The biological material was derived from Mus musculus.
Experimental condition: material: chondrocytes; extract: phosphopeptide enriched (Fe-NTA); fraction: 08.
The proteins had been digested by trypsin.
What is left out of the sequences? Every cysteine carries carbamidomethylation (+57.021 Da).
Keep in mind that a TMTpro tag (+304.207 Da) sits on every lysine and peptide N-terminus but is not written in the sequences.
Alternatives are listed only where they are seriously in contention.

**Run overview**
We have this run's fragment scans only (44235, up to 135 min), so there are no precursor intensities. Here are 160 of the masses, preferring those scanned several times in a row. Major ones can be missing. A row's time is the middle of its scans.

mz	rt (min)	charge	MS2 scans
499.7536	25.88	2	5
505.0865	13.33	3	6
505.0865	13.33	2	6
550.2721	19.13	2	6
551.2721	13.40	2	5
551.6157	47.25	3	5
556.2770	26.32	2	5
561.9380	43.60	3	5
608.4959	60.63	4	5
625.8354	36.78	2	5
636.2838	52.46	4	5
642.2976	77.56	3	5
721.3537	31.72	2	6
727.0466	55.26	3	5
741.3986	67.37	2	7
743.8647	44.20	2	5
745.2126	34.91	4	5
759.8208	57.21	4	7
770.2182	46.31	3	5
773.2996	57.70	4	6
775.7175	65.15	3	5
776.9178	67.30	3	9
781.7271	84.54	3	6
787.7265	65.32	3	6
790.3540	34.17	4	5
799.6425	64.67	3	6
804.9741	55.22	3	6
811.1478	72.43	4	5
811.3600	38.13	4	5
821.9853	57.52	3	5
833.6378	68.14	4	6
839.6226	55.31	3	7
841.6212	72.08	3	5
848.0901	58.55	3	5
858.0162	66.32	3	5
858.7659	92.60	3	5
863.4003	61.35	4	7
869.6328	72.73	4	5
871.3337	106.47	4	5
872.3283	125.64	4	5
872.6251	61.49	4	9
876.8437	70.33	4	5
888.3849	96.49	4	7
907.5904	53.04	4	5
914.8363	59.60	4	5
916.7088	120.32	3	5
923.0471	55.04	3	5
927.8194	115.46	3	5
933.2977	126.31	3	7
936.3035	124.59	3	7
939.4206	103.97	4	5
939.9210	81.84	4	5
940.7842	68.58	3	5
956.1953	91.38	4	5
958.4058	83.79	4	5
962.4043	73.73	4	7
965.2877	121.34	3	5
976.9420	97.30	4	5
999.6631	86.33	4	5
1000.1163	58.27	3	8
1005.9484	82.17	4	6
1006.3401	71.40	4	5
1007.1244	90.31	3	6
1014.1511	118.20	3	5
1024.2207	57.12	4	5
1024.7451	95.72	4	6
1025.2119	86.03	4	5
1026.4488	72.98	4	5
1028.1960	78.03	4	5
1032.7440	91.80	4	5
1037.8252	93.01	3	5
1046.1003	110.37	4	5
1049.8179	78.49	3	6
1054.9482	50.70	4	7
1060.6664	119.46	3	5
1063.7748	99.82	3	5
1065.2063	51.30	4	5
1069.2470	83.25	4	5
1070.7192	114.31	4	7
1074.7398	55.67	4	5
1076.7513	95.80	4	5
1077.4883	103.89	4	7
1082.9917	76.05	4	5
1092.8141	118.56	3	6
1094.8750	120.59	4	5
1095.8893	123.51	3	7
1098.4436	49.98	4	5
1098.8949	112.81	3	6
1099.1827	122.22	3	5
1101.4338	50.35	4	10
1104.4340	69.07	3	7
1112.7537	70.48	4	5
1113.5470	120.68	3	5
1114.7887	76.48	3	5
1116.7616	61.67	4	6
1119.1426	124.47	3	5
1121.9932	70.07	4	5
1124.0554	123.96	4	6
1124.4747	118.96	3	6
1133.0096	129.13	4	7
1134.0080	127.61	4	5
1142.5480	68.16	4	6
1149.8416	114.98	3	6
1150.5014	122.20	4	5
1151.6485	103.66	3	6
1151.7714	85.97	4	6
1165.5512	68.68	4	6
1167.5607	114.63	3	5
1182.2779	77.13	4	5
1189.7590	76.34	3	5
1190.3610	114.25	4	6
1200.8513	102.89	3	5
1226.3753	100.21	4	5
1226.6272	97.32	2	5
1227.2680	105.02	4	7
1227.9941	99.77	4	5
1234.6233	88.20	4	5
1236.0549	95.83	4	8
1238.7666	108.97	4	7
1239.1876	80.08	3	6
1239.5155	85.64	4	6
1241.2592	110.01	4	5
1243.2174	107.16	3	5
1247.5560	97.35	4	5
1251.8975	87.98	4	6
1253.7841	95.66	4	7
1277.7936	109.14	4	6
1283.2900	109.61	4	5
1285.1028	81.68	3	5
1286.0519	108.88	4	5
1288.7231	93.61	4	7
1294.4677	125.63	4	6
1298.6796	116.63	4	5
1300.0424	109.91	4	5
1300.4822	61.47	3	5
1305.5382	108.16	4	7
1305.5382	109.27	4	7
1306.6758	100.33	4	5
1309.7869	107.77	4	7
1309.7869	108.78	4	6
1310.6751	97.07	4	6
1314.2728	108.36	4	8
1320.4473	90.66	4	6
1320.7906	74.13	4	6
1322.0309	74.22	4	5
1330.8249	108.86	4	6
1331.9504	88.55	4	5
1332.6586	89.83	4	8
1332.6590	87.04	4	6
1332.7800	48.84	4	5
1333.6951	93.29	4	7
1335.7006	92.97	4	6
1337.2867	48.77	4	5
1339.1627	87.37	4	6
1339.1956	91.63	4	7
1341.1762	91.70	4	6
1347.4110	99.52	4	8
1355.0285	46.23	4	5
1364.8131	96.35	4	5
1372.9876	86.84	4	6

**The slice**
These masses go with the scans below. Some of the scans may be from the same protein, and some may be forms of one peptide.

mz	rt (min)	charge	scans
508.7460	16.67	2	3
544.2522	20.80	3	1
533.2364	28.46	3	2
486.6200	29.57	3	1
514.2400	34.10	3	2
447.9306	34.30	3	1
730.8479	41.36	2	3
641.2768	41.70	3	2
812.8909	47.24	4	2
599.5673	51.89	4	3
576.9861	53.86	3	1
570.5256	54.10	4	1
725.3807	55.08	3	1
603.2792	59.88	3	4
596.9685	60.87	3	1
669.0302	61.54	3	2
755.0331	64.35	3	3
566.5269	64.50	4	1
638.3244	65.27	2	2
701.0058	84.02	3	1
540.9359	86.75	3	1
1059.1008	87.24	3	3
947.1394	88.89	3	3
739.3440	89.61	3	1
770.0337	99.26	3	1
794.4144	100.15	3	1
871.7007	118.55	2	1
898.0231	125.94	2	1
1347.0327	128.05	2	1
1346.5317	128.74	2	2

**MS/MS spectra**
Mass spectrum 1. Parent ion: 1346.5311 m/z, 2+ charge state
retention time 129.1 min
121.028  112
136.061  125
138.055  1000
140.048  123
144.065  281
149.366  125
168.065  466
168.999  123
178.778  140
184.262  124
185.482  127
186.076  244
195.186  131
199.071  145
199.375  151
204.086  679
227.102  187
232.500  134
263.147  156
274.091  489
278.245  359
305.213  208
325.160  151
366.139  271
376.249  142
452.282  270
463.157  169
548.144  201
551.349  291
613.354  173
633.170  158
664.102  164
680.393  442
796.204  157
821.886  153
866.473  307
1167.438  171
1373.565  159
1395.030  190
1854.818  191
Peak annotations: 452.282 = b1 +F, 551.349 = b2 +V, 680.393 = b3 +E, 866.473 = b4 +W, 305.213 = intact tag
Interpretation: FVEWLQNAEEES[Phospho]ES[Phospho]EGEES
Chance of being right: 40%
Next best: FVEWLQNAEEES[Phospho]ESEGEES[Phospho] (confidence 10%); FVEWLQNAEEESES[Phospho]EGEES[Phospho] (confidence 10%)
The peaks do not settle the modification site.

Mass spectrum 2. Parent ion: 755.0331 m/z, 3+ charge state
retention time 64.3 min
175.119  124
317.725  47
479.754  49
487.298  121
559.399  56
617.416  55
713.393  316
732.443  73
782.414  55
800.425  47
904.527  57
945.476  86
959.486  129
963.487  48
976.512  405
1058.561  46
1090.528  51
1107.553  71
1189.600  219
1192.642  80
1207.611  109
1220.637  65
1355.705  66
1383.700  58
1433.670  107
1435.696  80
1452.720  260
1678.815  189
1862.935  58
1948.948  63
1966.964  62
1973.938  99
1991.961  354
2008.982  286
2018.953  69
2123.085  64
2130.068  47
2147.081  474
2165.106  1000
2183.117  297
Peak annotations: 175.119 = y1 +R, 487.298 = y4 +LAQ, 713.393 = y6 +PE, 617.416 = b2 +RR, 732.443 = b3 +D, 976.512 = b5 +ED, 1107.553 = b6 +M, 1220.637 = b7 +L, 1383.700 = b8 +Y, 782.414 = y7-H3PO4, 945.476 = y8-H3PO4, 1058.561 = y9-H3PO4, 1189.600 = y10-H3PO4, 1433.670 = y12-H3PO4, 959.486 = b5-NH3, 479.754 = b5-H2O++, 1090.528 = b6-NH3, 1452.720 = b9-H3PO4, 1678.815 = b11-H3PO4, 1862.935 = b13-H3PO4, 1192.642 = a7, 1355.705 = a8
Interpretation: RRDEDMLYS[Phospho]PELAQR
Chance of being right: 99%

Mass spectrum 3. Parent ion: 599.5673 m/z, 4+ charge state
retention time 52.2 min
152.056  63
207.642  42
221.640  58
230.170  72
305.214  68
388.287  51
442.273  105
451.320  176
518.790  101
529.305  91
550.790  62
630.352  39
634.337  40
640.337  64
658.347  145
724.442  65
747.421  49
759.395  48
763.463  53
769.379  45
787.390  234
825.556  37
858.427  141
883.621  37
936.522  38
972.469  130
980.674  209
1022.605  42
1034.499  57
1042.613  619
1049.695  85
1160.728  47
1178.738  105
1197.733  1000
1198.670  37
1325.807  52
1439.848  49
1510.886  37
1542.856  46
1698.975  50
Peak annotations: 451.320 = y1 +K, 883.621 = y2 +K, 980.674 = y3 +P, 442.273 = b1 +H, 221.640 = b1++, 529.305 = b2 +S, 658.347 = b3 +E, 787.390 = b4 +E, 858.427 = b5 +A, 972.469 = b6 +N, 1049.695 = y4-H3PO4, 1178.738 = y5-H3PO4, 1325.807 = y6-H3PO4, 1439.848 = y7-H3PO4, 1510.886 = y8-H3PO4, 640.337 = b3-H2O, 769.379 = b4-H2O, 630.352 = a3, 759.395 = a4, 305.214 = intact tag
Interpretation: HSEEANFES[Phospho]PKK
Chance of being right: 99%

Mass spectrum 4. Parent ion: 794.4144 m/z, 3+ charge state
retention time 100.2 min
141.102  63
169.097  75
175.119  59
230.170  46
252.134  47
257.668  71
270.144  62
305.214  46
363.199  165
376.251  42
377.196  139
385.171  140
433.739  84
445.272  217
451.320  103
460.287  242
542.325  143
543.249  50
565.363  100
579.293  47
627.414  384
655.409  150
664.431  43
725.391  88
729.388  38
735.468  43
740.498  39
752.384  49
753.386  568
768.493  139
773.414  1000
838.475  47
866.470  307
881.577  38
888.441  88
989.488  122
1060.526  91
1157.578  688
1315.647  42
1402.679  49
Peak annotations: 175.119 = y1 +R, 460.287 = y4 +AIT, 773.414 = y7 +PTD, 888.441 = y8 +D, 989.488 = y9 +T, 1060.526 = y10 +A, 1157.578 = y11 +P, 579.293 = y11++, 1315.647 = y13 +SA, 1402.679 = y14 +S, 376.251 = b1 +A, 543.249 = b2 +S[Phospho], 753.386 = b4 +PL, 866.470 = b5 +L, 445.272 = b2-H3PO4, 542.325 = b3-H3PO4, 655.409 = b4-H3PO4, 768.493 = b5-H3PO4, 881.577 = b6-H3PO4, 725.391 = a4, 838.475 = a5, 141.102 = internal-AP-CO, 169.097 = internal-AP, 252.134 = internal-PAT-H2O, 270.144 = internal-PAT, 385.171 = internal-PATD, 305.214 = intact tag
Interpretation: AS[Phospho]PLLLSSAPATDPTDAITR
Chance of being right: 99%

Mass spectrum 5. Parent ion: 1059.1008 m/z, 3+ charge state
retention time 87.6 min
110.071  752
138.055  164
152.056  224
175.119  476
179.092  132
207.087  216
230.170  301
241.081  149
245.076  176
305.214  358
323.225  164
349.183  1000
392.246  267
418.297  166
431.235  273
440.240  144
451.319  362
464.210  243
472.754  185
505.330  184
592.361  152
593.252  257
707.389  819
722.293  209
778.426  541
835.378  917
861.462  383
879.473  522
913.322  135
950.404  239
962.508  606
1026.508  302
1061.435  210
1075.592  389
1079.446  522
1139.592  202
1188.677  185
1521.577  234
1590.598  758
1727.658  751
Peak annotations: 175.119 = y1 +R, 349.183 = y3 +SS, 464.210 = y4 +D, 593.252 = y5 +E, 722.293 = y6 +E, 835.378 = y7 +L, 950.404 = y8 +D, 1079.446 = y9 +E, 392.246 = b1 +S, 505.330 = b2 +L, 592.361 = b3 +S, 707.389 = b4 +D, 778.426 = b5 +A, 879.473 = b6 +T, 1026.508 = b7 +M[Oxidation], 1139.592 = b8 +L, 1061.435 = y9-H2O, 1521.577 = y13-H3PO4, 913.322 = y15-H3PO4++, 861.462 = b6-H2O, 962.508 = b7-CH4SO, 1075.592 = b8-CH4SO, 1188.677 = b9-CH4SO, 245.076 = internal-ED, 110.071 = immonium H, 305.214 = intact tag
Interpretation: SLSDATM[Oxidation]LIHS[Phospho]S[Phospho]EEDEDLEEDSSR
Chance of being right: 99%

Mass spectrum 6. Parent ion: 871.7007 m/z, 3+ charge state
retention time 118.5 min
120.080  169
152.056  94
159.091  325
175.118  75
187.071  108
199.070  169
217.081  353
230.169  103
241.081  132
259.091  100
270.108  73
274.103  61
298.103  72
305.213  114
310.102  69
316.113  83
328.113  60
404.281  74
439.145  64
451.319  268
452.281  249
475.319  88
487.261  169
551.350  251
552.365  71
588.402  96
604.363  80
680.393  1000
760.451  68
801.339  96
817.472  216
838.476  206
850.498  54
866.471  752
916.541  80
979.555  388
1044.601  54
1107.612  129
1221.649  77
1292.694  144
Peak annotations: 452.281 = b1 +F, 551.350 = b2 +V, 680.393 = b3 +E, 866.471 = b4 +W, 979.555 = b5 +L, 1107.612 = b6 +Q, 1221.649 = b7 +N, 1292.694 = b8 +A, 217.081 = y2-H2O, 838.476 = a4, 187.071 = internal-EG, 241.081 = internal-EE-H2O, 259.091 = internal-EE, 298.103 = internal-EGE-H2O, 316.113 = internal-EGE, 120.080 = immonium F, 159.091 = immonium W, 305.213 = intact tag
Interpretation: FVEWLQNAEEESES[Phospho]EGEES at M+1
Chance of being right: 40%
Next best: FVEWLQNAEEES[Phospho]ESEGEES at M+1 (confidence 35%); FVEWLQNAEEESESEGEES[Phospho] at M+1 (confidence 15%)
The peaks do not settle the modification site.

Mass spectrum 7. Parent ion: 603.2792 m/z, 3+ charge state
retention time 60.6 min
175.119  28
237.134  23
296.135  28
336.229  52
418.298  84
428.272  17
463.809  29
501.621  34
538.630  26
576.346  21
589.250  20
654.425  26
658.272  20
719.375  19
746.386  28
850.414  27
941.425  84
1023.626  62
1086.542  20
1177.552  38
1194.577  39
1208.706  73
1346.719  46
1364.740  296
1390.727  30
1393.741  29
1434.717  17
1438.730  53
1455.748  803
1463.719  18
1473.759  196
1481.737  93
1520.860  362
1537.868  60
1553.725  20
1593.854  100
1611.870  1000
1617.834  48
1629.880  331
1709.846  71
Peak annotations: 175.119 = y1 +R, 418.298 = b1 +I, 336.229 = b3++ +PR, 428.272 = b5++ +PS, 589.250 = y5-H3PO4, 654.425 = b3-NH3, 1023.626 = b7-H3PO4, 576.346 = b8-H3PO4++, 1208.706 = b9-H3PO4
Interpretation: IPRPSVS[Phospho]QGCS[Phospho]R
Chance of being right: 85%

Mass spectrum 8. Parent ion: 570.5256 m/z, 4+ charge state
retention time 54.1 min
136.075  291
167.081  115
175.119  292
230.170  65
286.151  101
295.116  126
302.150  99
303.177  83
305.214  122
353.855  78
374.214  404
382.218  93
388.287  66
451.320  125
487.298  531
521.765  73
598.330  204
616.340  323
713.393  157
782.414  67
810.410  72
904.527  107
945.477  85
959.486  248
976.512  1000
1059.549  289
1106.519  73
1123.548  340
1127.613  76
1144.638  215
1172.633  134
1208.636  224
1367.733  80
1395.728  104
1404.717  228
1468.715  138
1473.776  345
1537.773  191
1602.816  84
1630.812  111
Against scan 2, the neutral mass is about 16.00 Da heavier. Recurring here: that scan's b5, y1, y4 and y6. Shifted by that mass: that scan's b6 to 1123.548.
Peak annotations: 175.119 = y1 +R, 303.177 = y2 +Q, 374.214 = y3 +A, 487.298 = y4 +L, 616.340 = y5 +E, 713.393 = y6 +P, 976.512 = b5, 1123.548 = b6 +M[Oxidation], 286.151 = y2-NH3, 598.330 = y5-H2O, 782.414 = y7-H3PO4, 945.477 = y8-H3PO4, 959.486 = b5-NH3, 1059.549 = b6-CH4SO, 1106.519 = b6-NH3, 1172.633 = b7-CH4SO, 1468.715 = b9-H3PO4, 136.075 = immonium Y, 305.214 = intact tag
Interpretation: RRDEDM[Oxidation]LYS[Phospho]PELAQR
Chance of being right: 99%

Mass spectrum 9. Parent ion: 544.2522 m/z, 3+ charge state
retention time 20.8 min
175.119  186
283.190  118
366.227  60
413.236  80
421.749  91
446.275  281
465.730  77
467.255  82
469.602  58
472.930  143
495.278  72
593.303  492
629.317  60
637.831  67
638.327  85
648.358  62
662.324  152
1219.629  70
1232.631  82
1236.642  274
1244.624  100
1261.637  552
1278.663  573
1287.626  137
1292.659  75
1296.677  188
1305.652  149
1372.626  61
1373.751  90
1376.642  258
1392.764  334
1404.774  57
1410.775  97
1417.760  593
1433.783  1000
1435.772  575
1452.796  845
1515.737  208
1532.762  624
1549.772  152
Peak annotations: 175.119 = y1 +R, 593.303 = y5, 662.324 = y6-H3PO4
Interpretation: S[Phospho]RSRS[Phospho]PAYSR
Chance of being right: 50%
Next best: SRS[Phospho]RS[Phospho]PAYSR (confidence 40%)
The peaks do not settle the modification site.

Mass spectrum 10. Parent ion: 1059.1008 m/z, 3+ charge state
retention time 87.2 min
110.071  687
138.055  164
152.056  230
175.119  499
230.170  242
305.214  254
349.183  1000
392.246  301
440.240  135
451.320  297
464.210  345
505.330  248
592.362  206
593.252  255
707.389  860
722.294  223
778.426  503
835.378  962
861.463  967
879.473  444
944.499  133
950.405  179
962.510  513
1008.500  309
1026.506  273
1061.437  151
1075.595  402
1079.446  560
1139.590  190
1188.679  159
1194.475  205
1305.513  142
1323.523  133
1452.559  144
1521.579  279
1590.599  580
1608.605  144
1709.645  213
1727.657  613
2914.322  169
The same precursor as scan 5 and at about the same time. Shared peaks include scan 5's y1, y3, y4, y5, y6, y7, y8 and y9.
Peak annotations: 175.119 = y1 +R, 349.183 = y3 +SS, 464.210 = y4 +D, 593.252 = y5 +E, 722.294 = y6 +E, 835.378 = y7 +L, 950.405 = y8 +D, 1079.446 = y9 +E, 1194.475 = y10 +D, 1323.523 = y11 +E, 1452.559 = y12 +E, 392.246 = b1 +S, 505.330 = b2 +L, 592.362 = b3 +S, 707.389 = b4 +D, 778.426 = b5 +A, 879.473 = b6 +T, 1026.506 = b7 +M[Oxidation], 1139.590 = b8 +L, 1061.437 = y9-H2O, 1305.513 = y11-H2O, 1521.579 = y13-H3PO4, 861.463 = b6-H2O, 962.510 = b7-CH4SO, 1008.500 = b7-H2O, 1075.595 = b8-CH4SO, 1188.679 = b9-CH4SO, 110.071 = immonium H, 305.214 = intact tag
Interpretation: SLSDATM[Oxidation]LIHS[Phospho]S[Phospho]EEDEDLEEDSSR
Chance of being right: 99%

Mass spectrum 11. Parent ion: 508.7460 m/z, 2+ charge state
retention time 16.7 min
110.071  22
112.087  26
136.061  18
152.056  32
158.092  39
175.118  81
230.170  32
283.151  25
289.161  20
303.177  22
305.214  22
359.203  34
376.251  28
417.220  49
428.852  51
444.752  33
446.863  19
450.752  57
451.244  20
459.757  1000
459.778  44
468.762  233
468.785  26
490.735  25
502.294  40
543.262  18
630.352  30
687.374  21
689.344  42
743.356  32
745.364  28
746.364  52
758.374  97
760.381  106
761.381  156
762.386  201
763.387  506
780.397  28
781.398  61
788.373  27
Peak annotations: 175.118 = y1 +R, 289.161 = y3 +GG, 417.220 = y4 +Q, 376.251 = b1 +A, 158.092 = y1-NH3, 543.262 = y6-H3PO4, 502.294 = b3-H3PO4, 630.352 = b4-H3PO4, 687.374 = b5-H3PO4, 459.757 = precursor-H3PO4++, 112.087 = immonium R-NH3, 305.214 = intact tag
Interpretation: AGS[Phospho]QGGR
Chance of being right: 99%

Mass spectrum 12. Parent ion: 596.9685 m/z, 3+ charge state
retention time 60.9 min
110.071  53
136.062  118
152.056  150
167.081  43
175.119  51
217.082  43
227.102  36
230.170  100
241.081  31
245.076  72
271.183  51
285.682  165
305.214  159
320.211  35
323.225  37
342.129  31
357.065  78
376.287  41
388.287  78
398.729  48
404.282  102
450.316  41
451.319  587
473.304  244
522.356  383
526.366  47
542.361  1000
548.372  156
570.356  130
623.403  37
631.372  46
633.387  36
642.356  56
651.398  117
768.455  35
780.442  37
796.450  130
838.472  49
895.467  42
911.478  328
Peak annotations: 451.319 = y1 +K, 522.356 = y2 +A, 651.398 = y3 +E, 780.442 = y4 +E, 895.467 = y5 +D, 404.282 = b1 +V, 633.387 = y3-H2O, 473.304 = b2-H3PO4, 570.356 = b3-H3PO4, 796.450 = b5-H3PO4, 911.478 = b6-H3PO4, 376.287 = a1, 217.082 = internal-ED-CO, 227.102 = internal-PE, 245.076 = internal-ED, 342.129 = internal-PED, 305.214 = intact tag
Interpretation: VS[Phospho]PPEDEEAK
Chance of being right: 99%

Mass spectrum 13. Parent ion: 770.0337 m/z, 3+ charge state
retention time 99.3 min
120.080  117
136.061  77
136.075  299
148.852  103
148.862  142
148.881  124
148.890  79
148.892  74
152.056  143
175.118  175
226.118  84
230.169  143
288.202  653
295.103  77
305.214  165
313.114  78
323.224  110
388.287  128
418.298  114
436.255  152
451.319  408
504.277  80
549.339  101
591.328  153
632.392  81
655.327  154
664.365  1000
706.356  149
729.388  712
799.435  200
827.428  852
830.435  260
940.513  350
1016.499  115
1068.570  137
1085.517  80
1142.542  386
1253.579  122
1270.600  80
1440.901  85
Peak annotations: 175.118 = y1 +R, 288.202 = y2 +I, 504.277 = y4 +TD, 729.388 = y6 +PQ, 830.435 = y7 +T, 1016.499 = y9 +GE, 436.255 = b1 +M, 549.339 = b2 +L, 664.365 = b3 +D, 827.428 = b4 +Y, 940.513 = b5 +L, 1068.570 = b6 +Q, 1085.517 = y10-H3PO4, 1142.542 = y11-H3PO4, 1270.600 = y12-H3PO4, 799.435 = a4, 226.118 = internal-PQ, 136.075 = immonium Y, 305.214 = intact tag
Interpretation: MLDYLQGS[Phospho]GETPQTDIR
Chance of being right: 99%

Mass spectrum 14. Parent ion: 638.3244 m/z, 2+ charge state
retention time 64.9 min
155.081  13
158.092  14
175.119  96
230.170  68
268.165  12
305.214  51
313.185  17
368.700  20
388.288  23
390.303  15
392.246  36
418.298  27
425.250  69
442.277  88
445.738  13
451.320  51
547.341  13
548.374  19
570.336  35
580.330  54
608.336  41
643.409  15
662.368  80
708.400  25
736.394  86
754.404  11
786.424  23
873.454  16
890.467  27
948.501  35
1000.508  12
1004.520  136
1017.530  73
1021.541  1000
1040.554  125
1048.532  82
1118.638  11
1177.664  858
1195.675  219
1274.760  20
Peak annotations: 175.119 = y1 +R, 442.277 = y4 +PGL, 570.336 = y5 +Q, 392.246 = b1 +S, 158.092 = y1-NH3, 425.250 = y4-NH3, 786.424 = y7-H3PO4, 608.336 = b3-H3PO4, 736.394 = b4-H3PO4, 890.467 = b6-H3PO4, 305.214 = intact tag
Interpretation: SFS[Phospho]QPGLR
Chance of being right: 90%

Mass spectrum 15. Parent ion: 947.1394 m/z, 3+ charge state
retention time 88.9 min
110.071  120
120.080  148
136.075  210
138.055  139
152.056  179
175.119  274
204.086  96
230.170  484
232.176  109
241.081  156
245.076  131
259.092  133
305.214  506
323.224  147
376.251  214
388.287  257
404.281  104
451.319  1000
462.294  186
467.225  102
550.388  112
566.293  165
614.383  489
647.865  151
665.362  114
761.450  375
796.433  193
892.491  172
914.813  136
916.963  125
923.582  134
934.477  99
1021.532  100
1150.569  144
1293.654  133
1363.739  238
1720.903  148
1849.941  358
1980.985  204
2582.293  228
Peak annotations: 451.319 = y1 +K, 614.383 = y2 +Y, 761.450 = y3 +F, 892.491 = y4 +M, 1021.532 = y5 +E, 1150.569 = y6 +E, 376.251 = b1 +A, 923.582 = b3 +KD, 462.294 = b3++, 647.865 = b6++ +QNE, 1363.739 = b7-H3PO4, 796.433 = b9-H3PO4++, 1720.903 = b10-H3PO4, 1849.941 = b11-H3PO4, 1980.985 = b12-H3PO4, 241.081 = internal-EE-H2O, 245.076 = internal-DE, 259.092 = internal-EE, 120.080 = immonium F, 136.075 = immonium Y, 305.214 = intact tag
Interpretation: AKDQNES[Phospho]LDEEMFYK
Chance of being right: 99%

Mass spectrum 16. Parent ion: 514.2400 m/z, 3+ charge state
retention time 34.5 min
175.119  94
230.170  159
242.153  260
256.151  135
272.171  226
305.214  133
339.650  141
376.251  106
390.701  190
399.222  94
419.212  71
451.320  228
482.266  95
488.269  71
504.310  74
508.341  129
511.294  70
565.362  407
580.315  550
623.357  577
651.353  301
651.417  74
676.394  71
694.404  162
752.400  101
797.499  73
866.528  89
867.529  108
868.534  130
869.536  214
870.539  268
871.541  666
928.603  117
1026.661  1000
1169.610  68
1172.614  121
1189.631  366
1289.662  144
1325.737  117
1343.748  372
Peak annotations: 451.320 = y1 +K, 508.341 = y2 +G, 565.362 = y3 +G, 694.404 = y4 +E, 676.394 = y4-H2O, 511.294 = b2-H3PO4, 256.151 = b2-H3PO4++, 339.650 = b3-H3PO4++, 305.214 = intact tag
Interpretation: S[Phospho]HS[Phospho]AEGGK
Chance of being right: 99%

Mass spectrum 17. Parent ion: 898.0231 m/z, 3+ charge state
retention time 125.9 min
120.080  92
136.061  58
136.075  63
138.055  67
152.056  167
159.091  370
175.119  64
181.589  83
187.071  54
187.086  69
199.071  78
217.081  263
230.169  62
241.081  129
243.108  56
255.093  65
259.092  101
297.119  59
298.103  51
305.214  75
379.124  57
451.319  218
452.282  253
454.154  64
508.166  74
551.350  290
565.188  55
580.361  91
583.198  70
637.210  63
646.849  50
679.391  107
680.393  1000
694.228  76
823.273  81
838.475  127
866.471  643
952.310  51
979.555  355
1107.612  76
Peak annotations: 452.282 = b1 +F, 551.350 = b2 +V, 680.393 = b3 +E, 866.471 = b4 +W, 979.555 = b5 +L, 1107.612 = b6 +Q, 217.081 = y2-H2O, 838.475 = a4, 187.071 = internal-EG, 241.081 = internal-EE-H2O, 243.108 = internal-QN, 259.092 = internal-EE, 120.080 = immonium F, 159.091 = immonium W, 305.214 = intact tag
Interpretation: FVEWLQNAEEES[Phospho]ES[Phospho]EGEES
Chance of being right: 55%
Next best: FVEWLQNAEEES[Phospho]ESEGEES[Phospho] (confidence 20%); FVEWLQNAEEESES[Phospho]EGEES[Phospho] (confidence 15%)
The peaks do not settle the modification site.

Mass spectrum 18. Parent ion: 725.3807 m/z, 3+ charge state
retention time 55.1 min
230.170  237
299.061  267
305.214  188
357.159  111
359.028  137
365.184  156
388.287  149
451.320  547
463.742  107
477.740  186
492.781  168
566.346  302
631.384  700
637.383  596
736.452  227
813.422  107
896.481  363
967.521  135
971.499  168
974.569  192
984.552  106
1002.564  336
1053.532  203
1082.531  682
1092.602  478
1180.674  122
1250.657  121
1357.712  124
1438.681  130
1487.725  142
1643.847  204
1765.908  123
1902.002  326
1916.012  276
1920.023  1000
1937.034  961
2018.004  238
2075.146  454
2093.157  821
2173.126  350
Peak annotations: 451.320 = y1 +K, 566.346 = y2 +D, 637.383 = y3 +A, 736.452 = y4 +V, 896.481 = y5 +C, 1092.602 = y7 +PV, 365.184 = b3++ +TRS[Phospho], 477.740 = b5++ +PQ, 1082.531 = b6 +Q, 1438.681 = b9 +PVC, 631.384 = b3-H3PO4, 984.552 = b6-H3PO4, 492.781 = b6-H3PO4++, 1180.674 = b8-H3PO4, 813.422 = b12-H3PO4++, 357.159 = internal-PVC, 305.214 = intact tag
Interpretation: TRS[Phospho]PQQPVCVADK
Chance of being right: 95%

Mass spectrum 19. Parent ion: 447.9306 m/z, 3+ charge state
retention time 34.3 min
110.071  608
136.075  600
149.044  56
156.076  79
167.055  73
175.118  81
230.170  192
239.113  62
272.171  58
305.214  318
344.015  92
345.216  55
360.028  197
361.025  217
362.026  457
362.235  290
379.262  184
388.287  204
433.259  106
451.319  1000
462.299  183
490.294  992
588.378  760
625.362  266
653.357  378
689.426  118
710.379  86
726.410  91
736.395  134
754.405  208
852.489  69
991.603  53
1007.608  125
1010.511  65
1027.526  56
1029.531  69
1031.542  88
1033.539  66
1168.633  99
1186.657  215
Peak annotations: no assignments
Interpretation: no reliable match

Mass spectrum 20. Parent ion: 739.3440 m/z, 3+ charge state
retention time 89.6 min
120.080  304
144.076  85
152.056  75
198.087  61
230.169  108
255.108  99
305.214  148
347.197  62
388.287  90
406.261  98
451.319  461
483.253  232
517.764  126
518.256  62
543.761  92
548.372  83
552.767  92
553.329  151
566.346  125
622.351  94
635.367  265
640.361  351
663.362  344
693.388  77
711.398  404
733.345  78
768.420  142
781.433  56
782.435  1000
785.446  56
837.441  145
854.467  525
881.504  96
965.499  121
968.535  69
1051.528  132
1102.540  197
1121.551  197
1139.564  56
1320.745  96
Peak annotations: 451.319 = y1 +K, 566.346 = y2 +D, 733.345 = y3 +S[Phospho], 406.261 = b1 +T, 553.329 = b2 +F, 640.361 = b3 +S, 711.398 = b4 +A, 768.420 = b5 +G, 635.367 = y3-H3PO4, 782.435 = y4-H3PO4, 881.504 = y5-H3PO4, 968.535 = y6-H3PO4, 622.351 = b3-H2O, 693.388 = b4-H2O, 837.441 = b6-H3PO4, 965.499 = b7-H3PO4, 1139.564 = b9-H3PO4, 120.080 = immonium F, 305.214 = intact tag
Interpretation: TFSAGS[Phospho]QSSVFS[Phospho]DK
Chance of being right: 95%

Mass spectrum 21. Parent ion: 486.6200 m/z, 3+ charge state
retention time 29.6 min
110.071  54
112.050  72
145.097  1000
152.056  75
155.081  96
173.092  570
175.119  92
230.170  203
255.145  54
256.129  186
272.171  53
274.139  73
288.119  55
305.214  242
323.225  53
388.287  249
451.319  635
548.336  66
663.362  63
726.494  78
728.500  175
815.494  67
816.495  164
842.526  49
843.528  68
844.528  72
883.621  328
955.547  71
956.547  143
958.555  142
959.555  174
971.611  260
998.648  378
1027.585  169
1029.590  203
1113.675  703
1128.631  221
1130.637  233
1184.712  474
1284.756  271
Peak annotations: no assignments
Interpretation: no reliable match

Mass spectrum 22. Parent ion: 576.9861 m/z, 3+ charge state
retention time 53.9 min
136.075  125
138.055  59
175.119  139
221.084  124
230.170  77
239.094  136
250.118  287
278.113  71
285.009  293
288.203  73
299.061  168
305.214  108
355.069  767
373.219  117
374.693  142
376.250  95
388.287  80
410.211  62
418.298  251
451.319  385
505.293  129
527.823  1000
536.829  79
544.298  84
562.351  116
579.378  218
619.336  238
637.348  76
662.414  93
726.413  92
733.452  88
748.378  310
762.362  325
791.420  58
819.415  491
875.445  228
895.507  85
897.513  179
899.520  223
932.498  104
Peak annotations: 451.319 = y1 +K, 579.378 = y2 +Q, 726.413 = y3 +M[Oxidation], 376.250 = b1 +A, 505.293 = b2 +E, 619.336 = b3 +N, 748.378 = b4 +E, 819.415 = b5 +A, 932.498 = b6 +L, 562.351 = y2-NH3, 662.414 = y3-CH4SO, 733.452 = y4-CH4SO, 791.420 = a5, 305.214 = intact tag
Interpretation: AENEALAM[Oxidation]QK
Chance of being right: 99%

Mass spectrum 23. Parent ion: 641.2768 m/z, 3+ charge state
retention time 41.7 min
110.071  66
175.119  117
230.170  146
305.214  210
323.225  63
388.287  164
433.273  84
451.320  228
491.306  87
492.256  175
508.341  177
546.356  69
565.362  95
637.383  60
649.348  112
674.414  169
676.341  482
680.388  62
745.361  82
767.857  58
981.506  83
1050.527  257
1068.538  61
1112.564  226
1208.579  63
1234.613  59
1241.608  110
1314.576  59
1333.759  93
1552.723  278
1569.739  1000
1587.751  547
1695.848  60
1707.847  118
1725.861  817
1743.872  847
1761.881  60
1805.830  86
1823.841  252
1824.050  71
Peak annotations: 175.119 = y1 +R, 492.256 = y4 +PYG, 676.341 = y6 +PS, 745.361 = y7-H3PO4, 1208.579 = y11-H3PO4, 981.506 = b7-H3PO4, 305.214 = intact tag
Interpretation: S[Phospho]GSYSGRS[Phospho]PSPYGR
Chance of being right: 55%
Next best: SGS[Phospho]YSGRS[Phospho]PSPYGR (confidence 20%)
The peaks do not settle the modification site.

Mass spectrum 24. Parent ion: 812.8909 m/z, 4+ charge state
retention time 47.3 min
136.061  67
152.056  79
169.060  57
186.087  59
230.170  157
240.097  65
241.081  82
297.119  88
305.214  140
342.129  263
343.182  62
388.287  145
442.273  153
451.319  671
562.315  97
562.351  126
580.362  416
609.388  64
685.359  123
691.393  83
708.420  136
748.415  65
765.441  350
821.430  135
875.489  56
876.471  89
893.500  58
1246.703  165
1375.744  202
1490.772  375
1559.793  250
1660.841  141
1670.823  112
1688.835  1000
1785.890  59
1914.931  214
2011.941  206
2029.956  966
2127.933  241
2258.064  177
Peak annotations: 451.319 = y1 +K, 580.362 = y2 +E, 708.420 = y3 +Q, 765.441 = y4 +G, 893.500 = y5 +Q, 442.273 = b1 +H, 685.359 = b3 +QD, 343.182 = b3++, 1246.703 = b5 +EK, 1375.744 = b6 +E, 1490.772 = b7 +D, 2127.933 = b12, 562.351 = y2-H2O, 691.393 = y3-NH3, 748.415 = y4-NH3, 875.489 = y5-H2O, 876.471 = y5-NH3, 1559.793 = b8-H3PO4, 1688.835 = b9-H3PO4, 1785.890 = b10-H3PO4, 1914.931 = b11-H3PO4, 2029.956 = b12-H3PO4, 2258.064 = b14-H3PO4, 186.087 = internal-QG, 342.129 = internal-PED, 305.214 = intact tag
Interpretation: HQDEKEDS[Phospho]EPEDVEQGQEK
Chance of being right: 99%

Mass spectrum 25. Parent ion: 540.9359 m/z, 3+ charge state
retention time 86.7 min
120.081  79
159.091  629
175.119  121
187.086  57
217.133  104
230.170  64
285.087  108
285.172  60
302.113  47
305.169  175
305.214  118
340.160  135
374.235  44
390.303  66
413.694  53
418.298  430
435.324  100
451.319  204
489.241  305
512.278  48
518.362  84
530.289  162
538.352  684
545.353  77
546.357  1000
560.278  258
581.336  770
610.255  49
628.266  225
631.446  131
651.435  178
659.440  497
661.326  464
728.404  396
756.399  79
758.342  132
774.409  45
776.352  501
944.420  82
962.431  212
Peak annotations: 451.319 = y1 +K, 538.352 = y2 +S, 651.435 = y3 +L, 628.266 = b3-H3PO4, 120.081 = immonium F, 305.214 = intact tag
Interpretation: SS[Phospho]S[Phospho]PFLSK
Chance of being right: 45%
Next best: S[Phospho]SS[Phospho]PFLSK (confidence 35%); S[Phospho]S[Phospho]SPFLSK (confidence 20%)
The peaks do not settle the modification site.
Likely interfering peptide: LQIWDTAGQER, 3+, precursor 540.96. Ions: 175.119 = y1, 489.241 = y4, 546.357 = b2, 560.278 = y5, 659.440 = b3, 661.326 = y6, 776.352 = y7, 962.431 = y8

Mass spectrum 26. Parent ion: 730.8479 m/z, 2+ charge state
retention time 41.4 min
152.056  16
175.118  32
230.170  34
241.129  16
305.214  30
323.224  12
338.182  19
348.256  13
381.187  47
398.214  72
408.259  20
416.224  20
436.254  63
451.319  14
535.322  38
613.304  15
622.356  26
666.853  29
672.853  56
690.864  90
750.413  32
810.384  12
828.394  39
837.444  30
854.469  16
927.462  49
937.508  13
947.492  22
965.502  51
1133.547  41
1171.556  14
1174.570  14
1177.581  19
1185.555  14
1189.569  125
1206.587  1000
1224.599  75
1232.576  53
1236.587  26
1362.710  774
Peak annotations: 175.118 = y1 +R, 436.254 = b1 +M, 535.322 = b2 +V, 622.356 = b3 +S, 750.413 = b4 +Q, 837.444 = b5 +S, 965.502 = b6 +Q, 398.214 = y4-H3PO4, 613.304 = y6-H3PO4, 828.394 = y8-H3PO4, 927.462 = y9-H3PO4, 947.492 = b6-H2O, 408.259 = a1, 937.508 = a6, 305.214 = intact tag
Interpretation: MVSQSQPGS[Phospho]R
Chance of being right: 98%

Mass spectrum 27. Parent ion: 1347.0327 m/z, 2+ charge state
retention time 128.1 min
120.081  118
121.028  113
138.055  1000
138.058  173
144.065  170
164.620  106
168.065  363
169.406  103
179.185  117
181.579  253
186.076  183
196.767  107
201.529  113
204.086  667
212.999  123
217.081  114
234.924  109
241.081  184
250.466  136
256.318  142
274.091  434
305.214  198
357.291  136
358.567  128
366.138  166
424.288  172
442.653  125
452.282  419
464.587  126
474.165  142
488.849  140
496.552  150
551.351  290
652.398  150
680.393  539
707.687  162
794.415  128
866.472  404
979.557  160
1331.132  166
Peak annotations: 452.282 = b1 +F, 551.351 = b2 +V, 680.393 = b3 +E, 866.472 = b4 +W, 979.557 = b5 +L, 217.081 = y2-H2O, 424.288 = a1, 652.398 = a3, 120.081 = immonium F, 305.214 = intact tag
Interpretation: FVEWLQNAEEES[Phospho]ES[Phospho]EGEES at M+1
Chance of being right: 70%
Next best: FVEWLQNAEEES[Phospho]ESEGEES[Phospho] at M+1 (confidence 10%); FVEWLQNAEEESES[Phospho]EGEES[Phospho] at M+1 (confidence 5%)
The peaks do not settle the modification site.

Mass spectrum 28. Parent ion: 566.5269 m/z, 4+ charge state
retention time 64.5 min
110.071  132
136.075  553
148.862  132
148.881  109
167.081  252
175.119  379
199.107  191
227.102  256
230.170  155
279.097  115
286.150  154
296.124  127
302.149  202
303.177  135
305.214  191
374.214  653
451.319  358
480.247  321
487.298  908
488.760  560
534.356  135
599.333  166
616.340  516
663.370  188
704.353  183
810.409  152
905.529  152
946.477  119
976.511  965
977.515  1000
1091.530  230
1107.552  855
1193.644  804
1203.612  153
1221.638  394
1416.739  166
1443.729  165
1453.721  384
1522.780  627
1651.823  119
The same neutral mass as scan 2, at another charge and at about the same time. Recurring here: scan 2's b5, b6, y1 and y4.
Peak annotations: 175.119 = y1 +R, 303.177 = y2 +Q, 374.214 = y3 +A, 487.298 = y4 +L, 616.340 = y5 +E, 976.511 = b5, 488.760 = b5++, 1107.552 = b6 +M, 286.150 = y2-NH3, 480.247 = b5-NH3++, 1203.612 = b7-NH3, 199.107 = internal-PE-CO, 227.102 = internal-PE, 136.075 = immonium Y, 305.214 = intact tag, 977.515 = b5 M+1
Interpretation: RRDEDMLYS[Phospho]PELAQR
Chance of being right: 98%

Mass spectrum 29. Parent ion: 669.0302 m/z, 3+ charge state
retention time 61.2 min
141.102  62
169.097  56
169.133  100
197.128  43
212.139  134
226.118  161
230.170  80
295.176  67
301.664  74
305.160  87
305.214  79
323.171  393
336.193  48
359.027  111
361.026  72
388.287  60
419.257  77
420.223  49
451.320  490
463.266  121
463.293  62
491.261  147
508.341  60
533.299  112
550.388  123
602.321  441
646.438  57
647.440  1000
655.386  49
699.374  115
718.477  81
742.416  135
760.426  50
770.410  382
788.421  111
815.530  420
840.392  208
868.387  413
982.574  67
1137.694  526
Peak annotations: 451.320 = y1 +K, 550.388 = y2 +V, 647.440 = y3 +P, 718.477 = y4 +A, 815.530 = y5 +P, 1137.694 = y8 +PPQ, 419.257 = b1 +N, 533.299 = b2 +N, 868.387 = b5 +S[Phospho]PA, 602.321 = b3-H3PO4, 699.374 = b4-H3PO4, 770.410 = b5-H3PO4, 840.392 = a5, 141.102 = internal-PA-CO, 169.097 = internal-PA, 169.133 = internal-PV-CO, 197.128 = internal-PV, 226.118 = internal-PQ, 323.171 = internal-PPQ, 420.223 = internal-PPQP, 491.261 = internal-PAPPQ, 305.214 = intact tag
Interpretation: NNS[Phospho]PAPPQPAPVK
Chance of being right: 99%

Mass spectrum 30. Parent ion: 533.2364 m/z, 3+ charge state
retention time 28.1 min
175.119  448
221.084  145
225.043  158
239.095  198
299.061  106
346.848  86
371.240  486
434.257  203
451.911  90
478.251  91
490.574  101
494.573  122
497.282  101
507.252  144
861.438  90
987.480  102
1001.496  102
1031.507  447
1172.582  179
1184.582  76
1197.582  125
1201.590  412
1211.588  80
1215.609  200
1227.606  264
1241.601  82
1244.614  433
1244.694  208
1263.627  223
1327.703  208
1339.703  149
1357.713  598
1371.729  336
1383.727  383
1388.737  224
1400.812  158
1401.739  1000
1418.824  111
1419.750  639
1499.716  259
Peak annotations: 175.119 = y1 +R, 371.240 = y3 +PV, 434.257 = b1 +E, 861.438 = b5-H3PO4
Interpretation: ES[Phospho]SRDTS[Phospho]PVR
Chance of being right: 35%
Next best: ESS[Phospho]RDTS[Phospho]PVR (confidence 30%); ESSRDT[Phospho]S[Phospho]PVR (confidence 20%)
The peaks do not settle the modification site.

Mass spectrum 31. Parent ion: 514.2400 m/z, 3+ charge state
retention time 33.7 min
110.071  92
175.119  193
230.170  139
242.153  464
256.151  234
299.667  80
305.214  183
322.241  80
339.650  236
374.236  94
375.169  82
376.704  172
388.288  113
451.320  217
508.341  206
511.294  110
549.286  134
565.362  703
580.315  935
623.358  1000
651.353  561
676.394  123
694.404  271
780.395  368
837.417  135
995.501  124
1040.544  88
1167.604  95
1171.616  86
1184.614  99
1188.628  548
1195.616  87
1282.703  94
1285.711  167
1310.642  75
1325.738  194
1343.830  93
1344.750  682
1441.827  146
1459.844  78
Same precursor as scan 16. The peaks in common include that scan's y1, y2, y3 and y4.
Peak annotations: 451.320 = y1 +K, 508.341 = y2 +G, 565.362 = y3 +G, 694.404 = y4 +E, 676.394 = y4-H2O, 511.294 = b2-H3PO4, 256.151 = b2-H3PO4++, 339.650 = b3-H3PO4++, 375.169 = b4-H3PO4++, 110.071 = immonium H, 305.214 = intact tag
Interpretation: S[Phospho]HS[Phospho]AEGGK
Chance of being right: 99%

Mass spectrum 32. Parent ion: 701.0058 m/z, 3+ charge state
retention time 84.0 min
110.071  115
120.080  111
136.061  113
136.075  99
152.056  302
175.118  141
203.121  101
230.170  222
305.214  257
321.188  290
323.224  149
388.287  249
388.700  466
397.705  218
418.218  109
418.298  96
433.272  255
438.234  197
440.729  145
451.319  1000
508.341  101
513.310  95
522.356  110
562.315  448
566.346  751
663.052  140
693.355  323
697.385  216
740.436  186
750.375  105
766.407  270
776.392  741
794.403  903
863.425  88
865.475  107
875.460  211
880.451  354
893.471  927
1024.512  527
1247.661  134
Peak annotations: 451.319 = y1 +K, 566.346 = y2 +D, 697.385 = y3 +M, 433.272 = b1 +Q, 562.315 = b2 +E, 693.355 = b3 +M, 794.403 = b4 +T, 893.471 = b5 +V, 1024.512 = b6 +M, 766.407 = y4-H3PO4, 880.451 = y5-H3PO4, 440.729 = y5-H3PO4++, 776.392 = b4-H2O, 875.460 = b5-H2O, 865.475 = a5, 305.214 = intact tag
Interpretation: QEMTVMVNS[Phospho]MDK
Chance of being right: 99%

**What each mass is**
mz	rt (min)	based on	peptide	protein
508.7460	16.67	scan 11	AGS[Phospho]QGGR	Alyref
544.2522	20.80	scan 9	S[Phospho]RSRS[Phospho]PAYSR (site uncertain)	Cdk12
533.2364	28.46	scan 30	ES[Phospho]SRDTS[Phospho]PVR (site uncertain)	Clasp2
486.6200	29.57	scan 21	unknown	-
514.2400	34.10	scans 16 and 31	S[Phospho]HS[Phospho]AEGGK	Cdk11b
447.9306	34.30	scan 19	unknown	-
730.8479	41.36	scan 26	MVSQSQPGS[Phospho]R	Clasp2
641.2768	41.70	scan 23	S[Phospho]GSYSGRS[Phospho]PSPYGR (uncertain)	Cdk12, if the peptide is right
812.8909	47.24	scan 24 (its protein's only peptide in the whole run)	HQDEKEDS[Phospho]EPEDVEQGQEK	Mdn1 (rests on one peptide)
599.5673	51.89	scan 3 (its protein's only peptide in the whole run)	HSEEANFES[Phospho]PKK	Polr1f (rests on one peptide)
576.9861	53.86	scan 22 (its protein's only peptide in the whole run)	AENEALAM[Oxidation]QK	Bcap31 (rests on one peptide)
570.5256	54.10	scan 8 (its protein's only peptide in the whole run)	RRDEDM[Oxidation]LYS[Phospho]PELAQR	Wbp11 (rests on one peptide)
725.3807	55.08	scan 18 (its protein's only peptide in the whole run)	TRS[Phospho]PQQPVCVADK	Rrp36 (rests on one peptide)
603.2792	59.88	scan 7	IPRPSVS[Phospho]QGCS[Phospho]R	Clasp2
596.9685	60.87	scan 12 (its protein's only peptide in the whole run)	VS[Phospho]PPEDEEAK	Sugp1 (rests on one peptide)
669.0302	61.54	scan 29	NNS[Phospho]PAPPQPAPVK	Cdk12
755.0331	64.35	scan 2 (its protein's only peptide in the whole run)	RRDEDMLYS[Phospho]PELAQR	Wbp11 (rests on one peptide)
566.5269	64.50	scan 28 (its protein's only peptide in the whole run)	RRDEDMLYS[Phospho]PELAQR	Wbp11 (rests on one peptide)
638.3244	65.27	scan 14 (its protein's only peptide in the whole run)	SFS[Phospho]QPGLR	Tbc1d1 (rests on one peptide)
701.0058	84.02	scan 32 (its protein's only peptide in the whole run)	QEMTVMVNS[Phospho]MDK	Ptprm (rests on one peptide)
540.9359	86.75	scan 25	SS[Phospho]S[Phospho]PFLSK (site uncertain)	Cdk12
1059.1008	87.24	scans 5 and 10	SLSDATM[Oxidation]LIHS[Phospho]S[Phospho]EEDEDLEEDSSR	a variant or close relative of Ptpn21
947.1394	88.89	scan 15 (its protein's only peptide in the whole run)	AKDQNES[Phospho]LDEEMFYK	Fermt2 (rests on one peptide)
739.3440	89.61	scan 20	TFSAGS[Phospho]QSSVFS[Phospho]DK	Ptpn21
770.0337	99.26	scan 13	MLDYLQGS[Phospho]GETPQTDIR	Ganab
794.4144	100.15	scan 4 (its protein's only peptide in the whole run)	AS[Phospho]PLLLSSAPATDPTDAITR	Lrch3 (rests on one peptide)
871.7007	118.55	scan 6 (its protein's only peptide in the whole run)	FVEWLQNAEEESES[Phospho]EGEES at M+1 (site uncertain)	Bzw2 (rests on one peptide)
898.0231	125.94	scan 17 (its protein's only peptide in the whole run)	FVEWLQNAEEES[Phospho]ES[Phospho]EGEES (site uncertain)	Bzw2 (rests on one peptide)
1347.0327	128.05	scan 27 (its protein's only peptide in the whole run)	FVEWLQNAEEES[Phospho]ES[Phospho]EGEES at M+1 (site uncertain)	Bzw2 (rests on one peptide)
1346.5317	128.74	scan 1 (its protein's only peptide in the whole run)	FVEWLQNAEEES[Phospho]ES[Phospho]EGEES (only a guess)	Bzw2, if the peptide is right (rests on one peptide)

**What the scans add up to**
- Scans 5, 10 and 20: 2 peptides of Tyrosine-protein phosphatase non-receptor type 21 (Ptpn21, Q62136) or of its close relatives.
- Scans 7, 26 and 30: 3 peptides of CLIP-associating protein 2 (Clasp2, Q8BRT1). These scans cover residues 457-466, 525-536 and 541-550 of its 1286 residues.
- Scans 9, 25 and 29: 3 peptides of Cyclin-dependent kinase 12 (Cdk12, Q14AX6). These scans cover residues 331-338, 354-363 and 1077-1089 of its 1484 residues. Scan 23 may belong here too.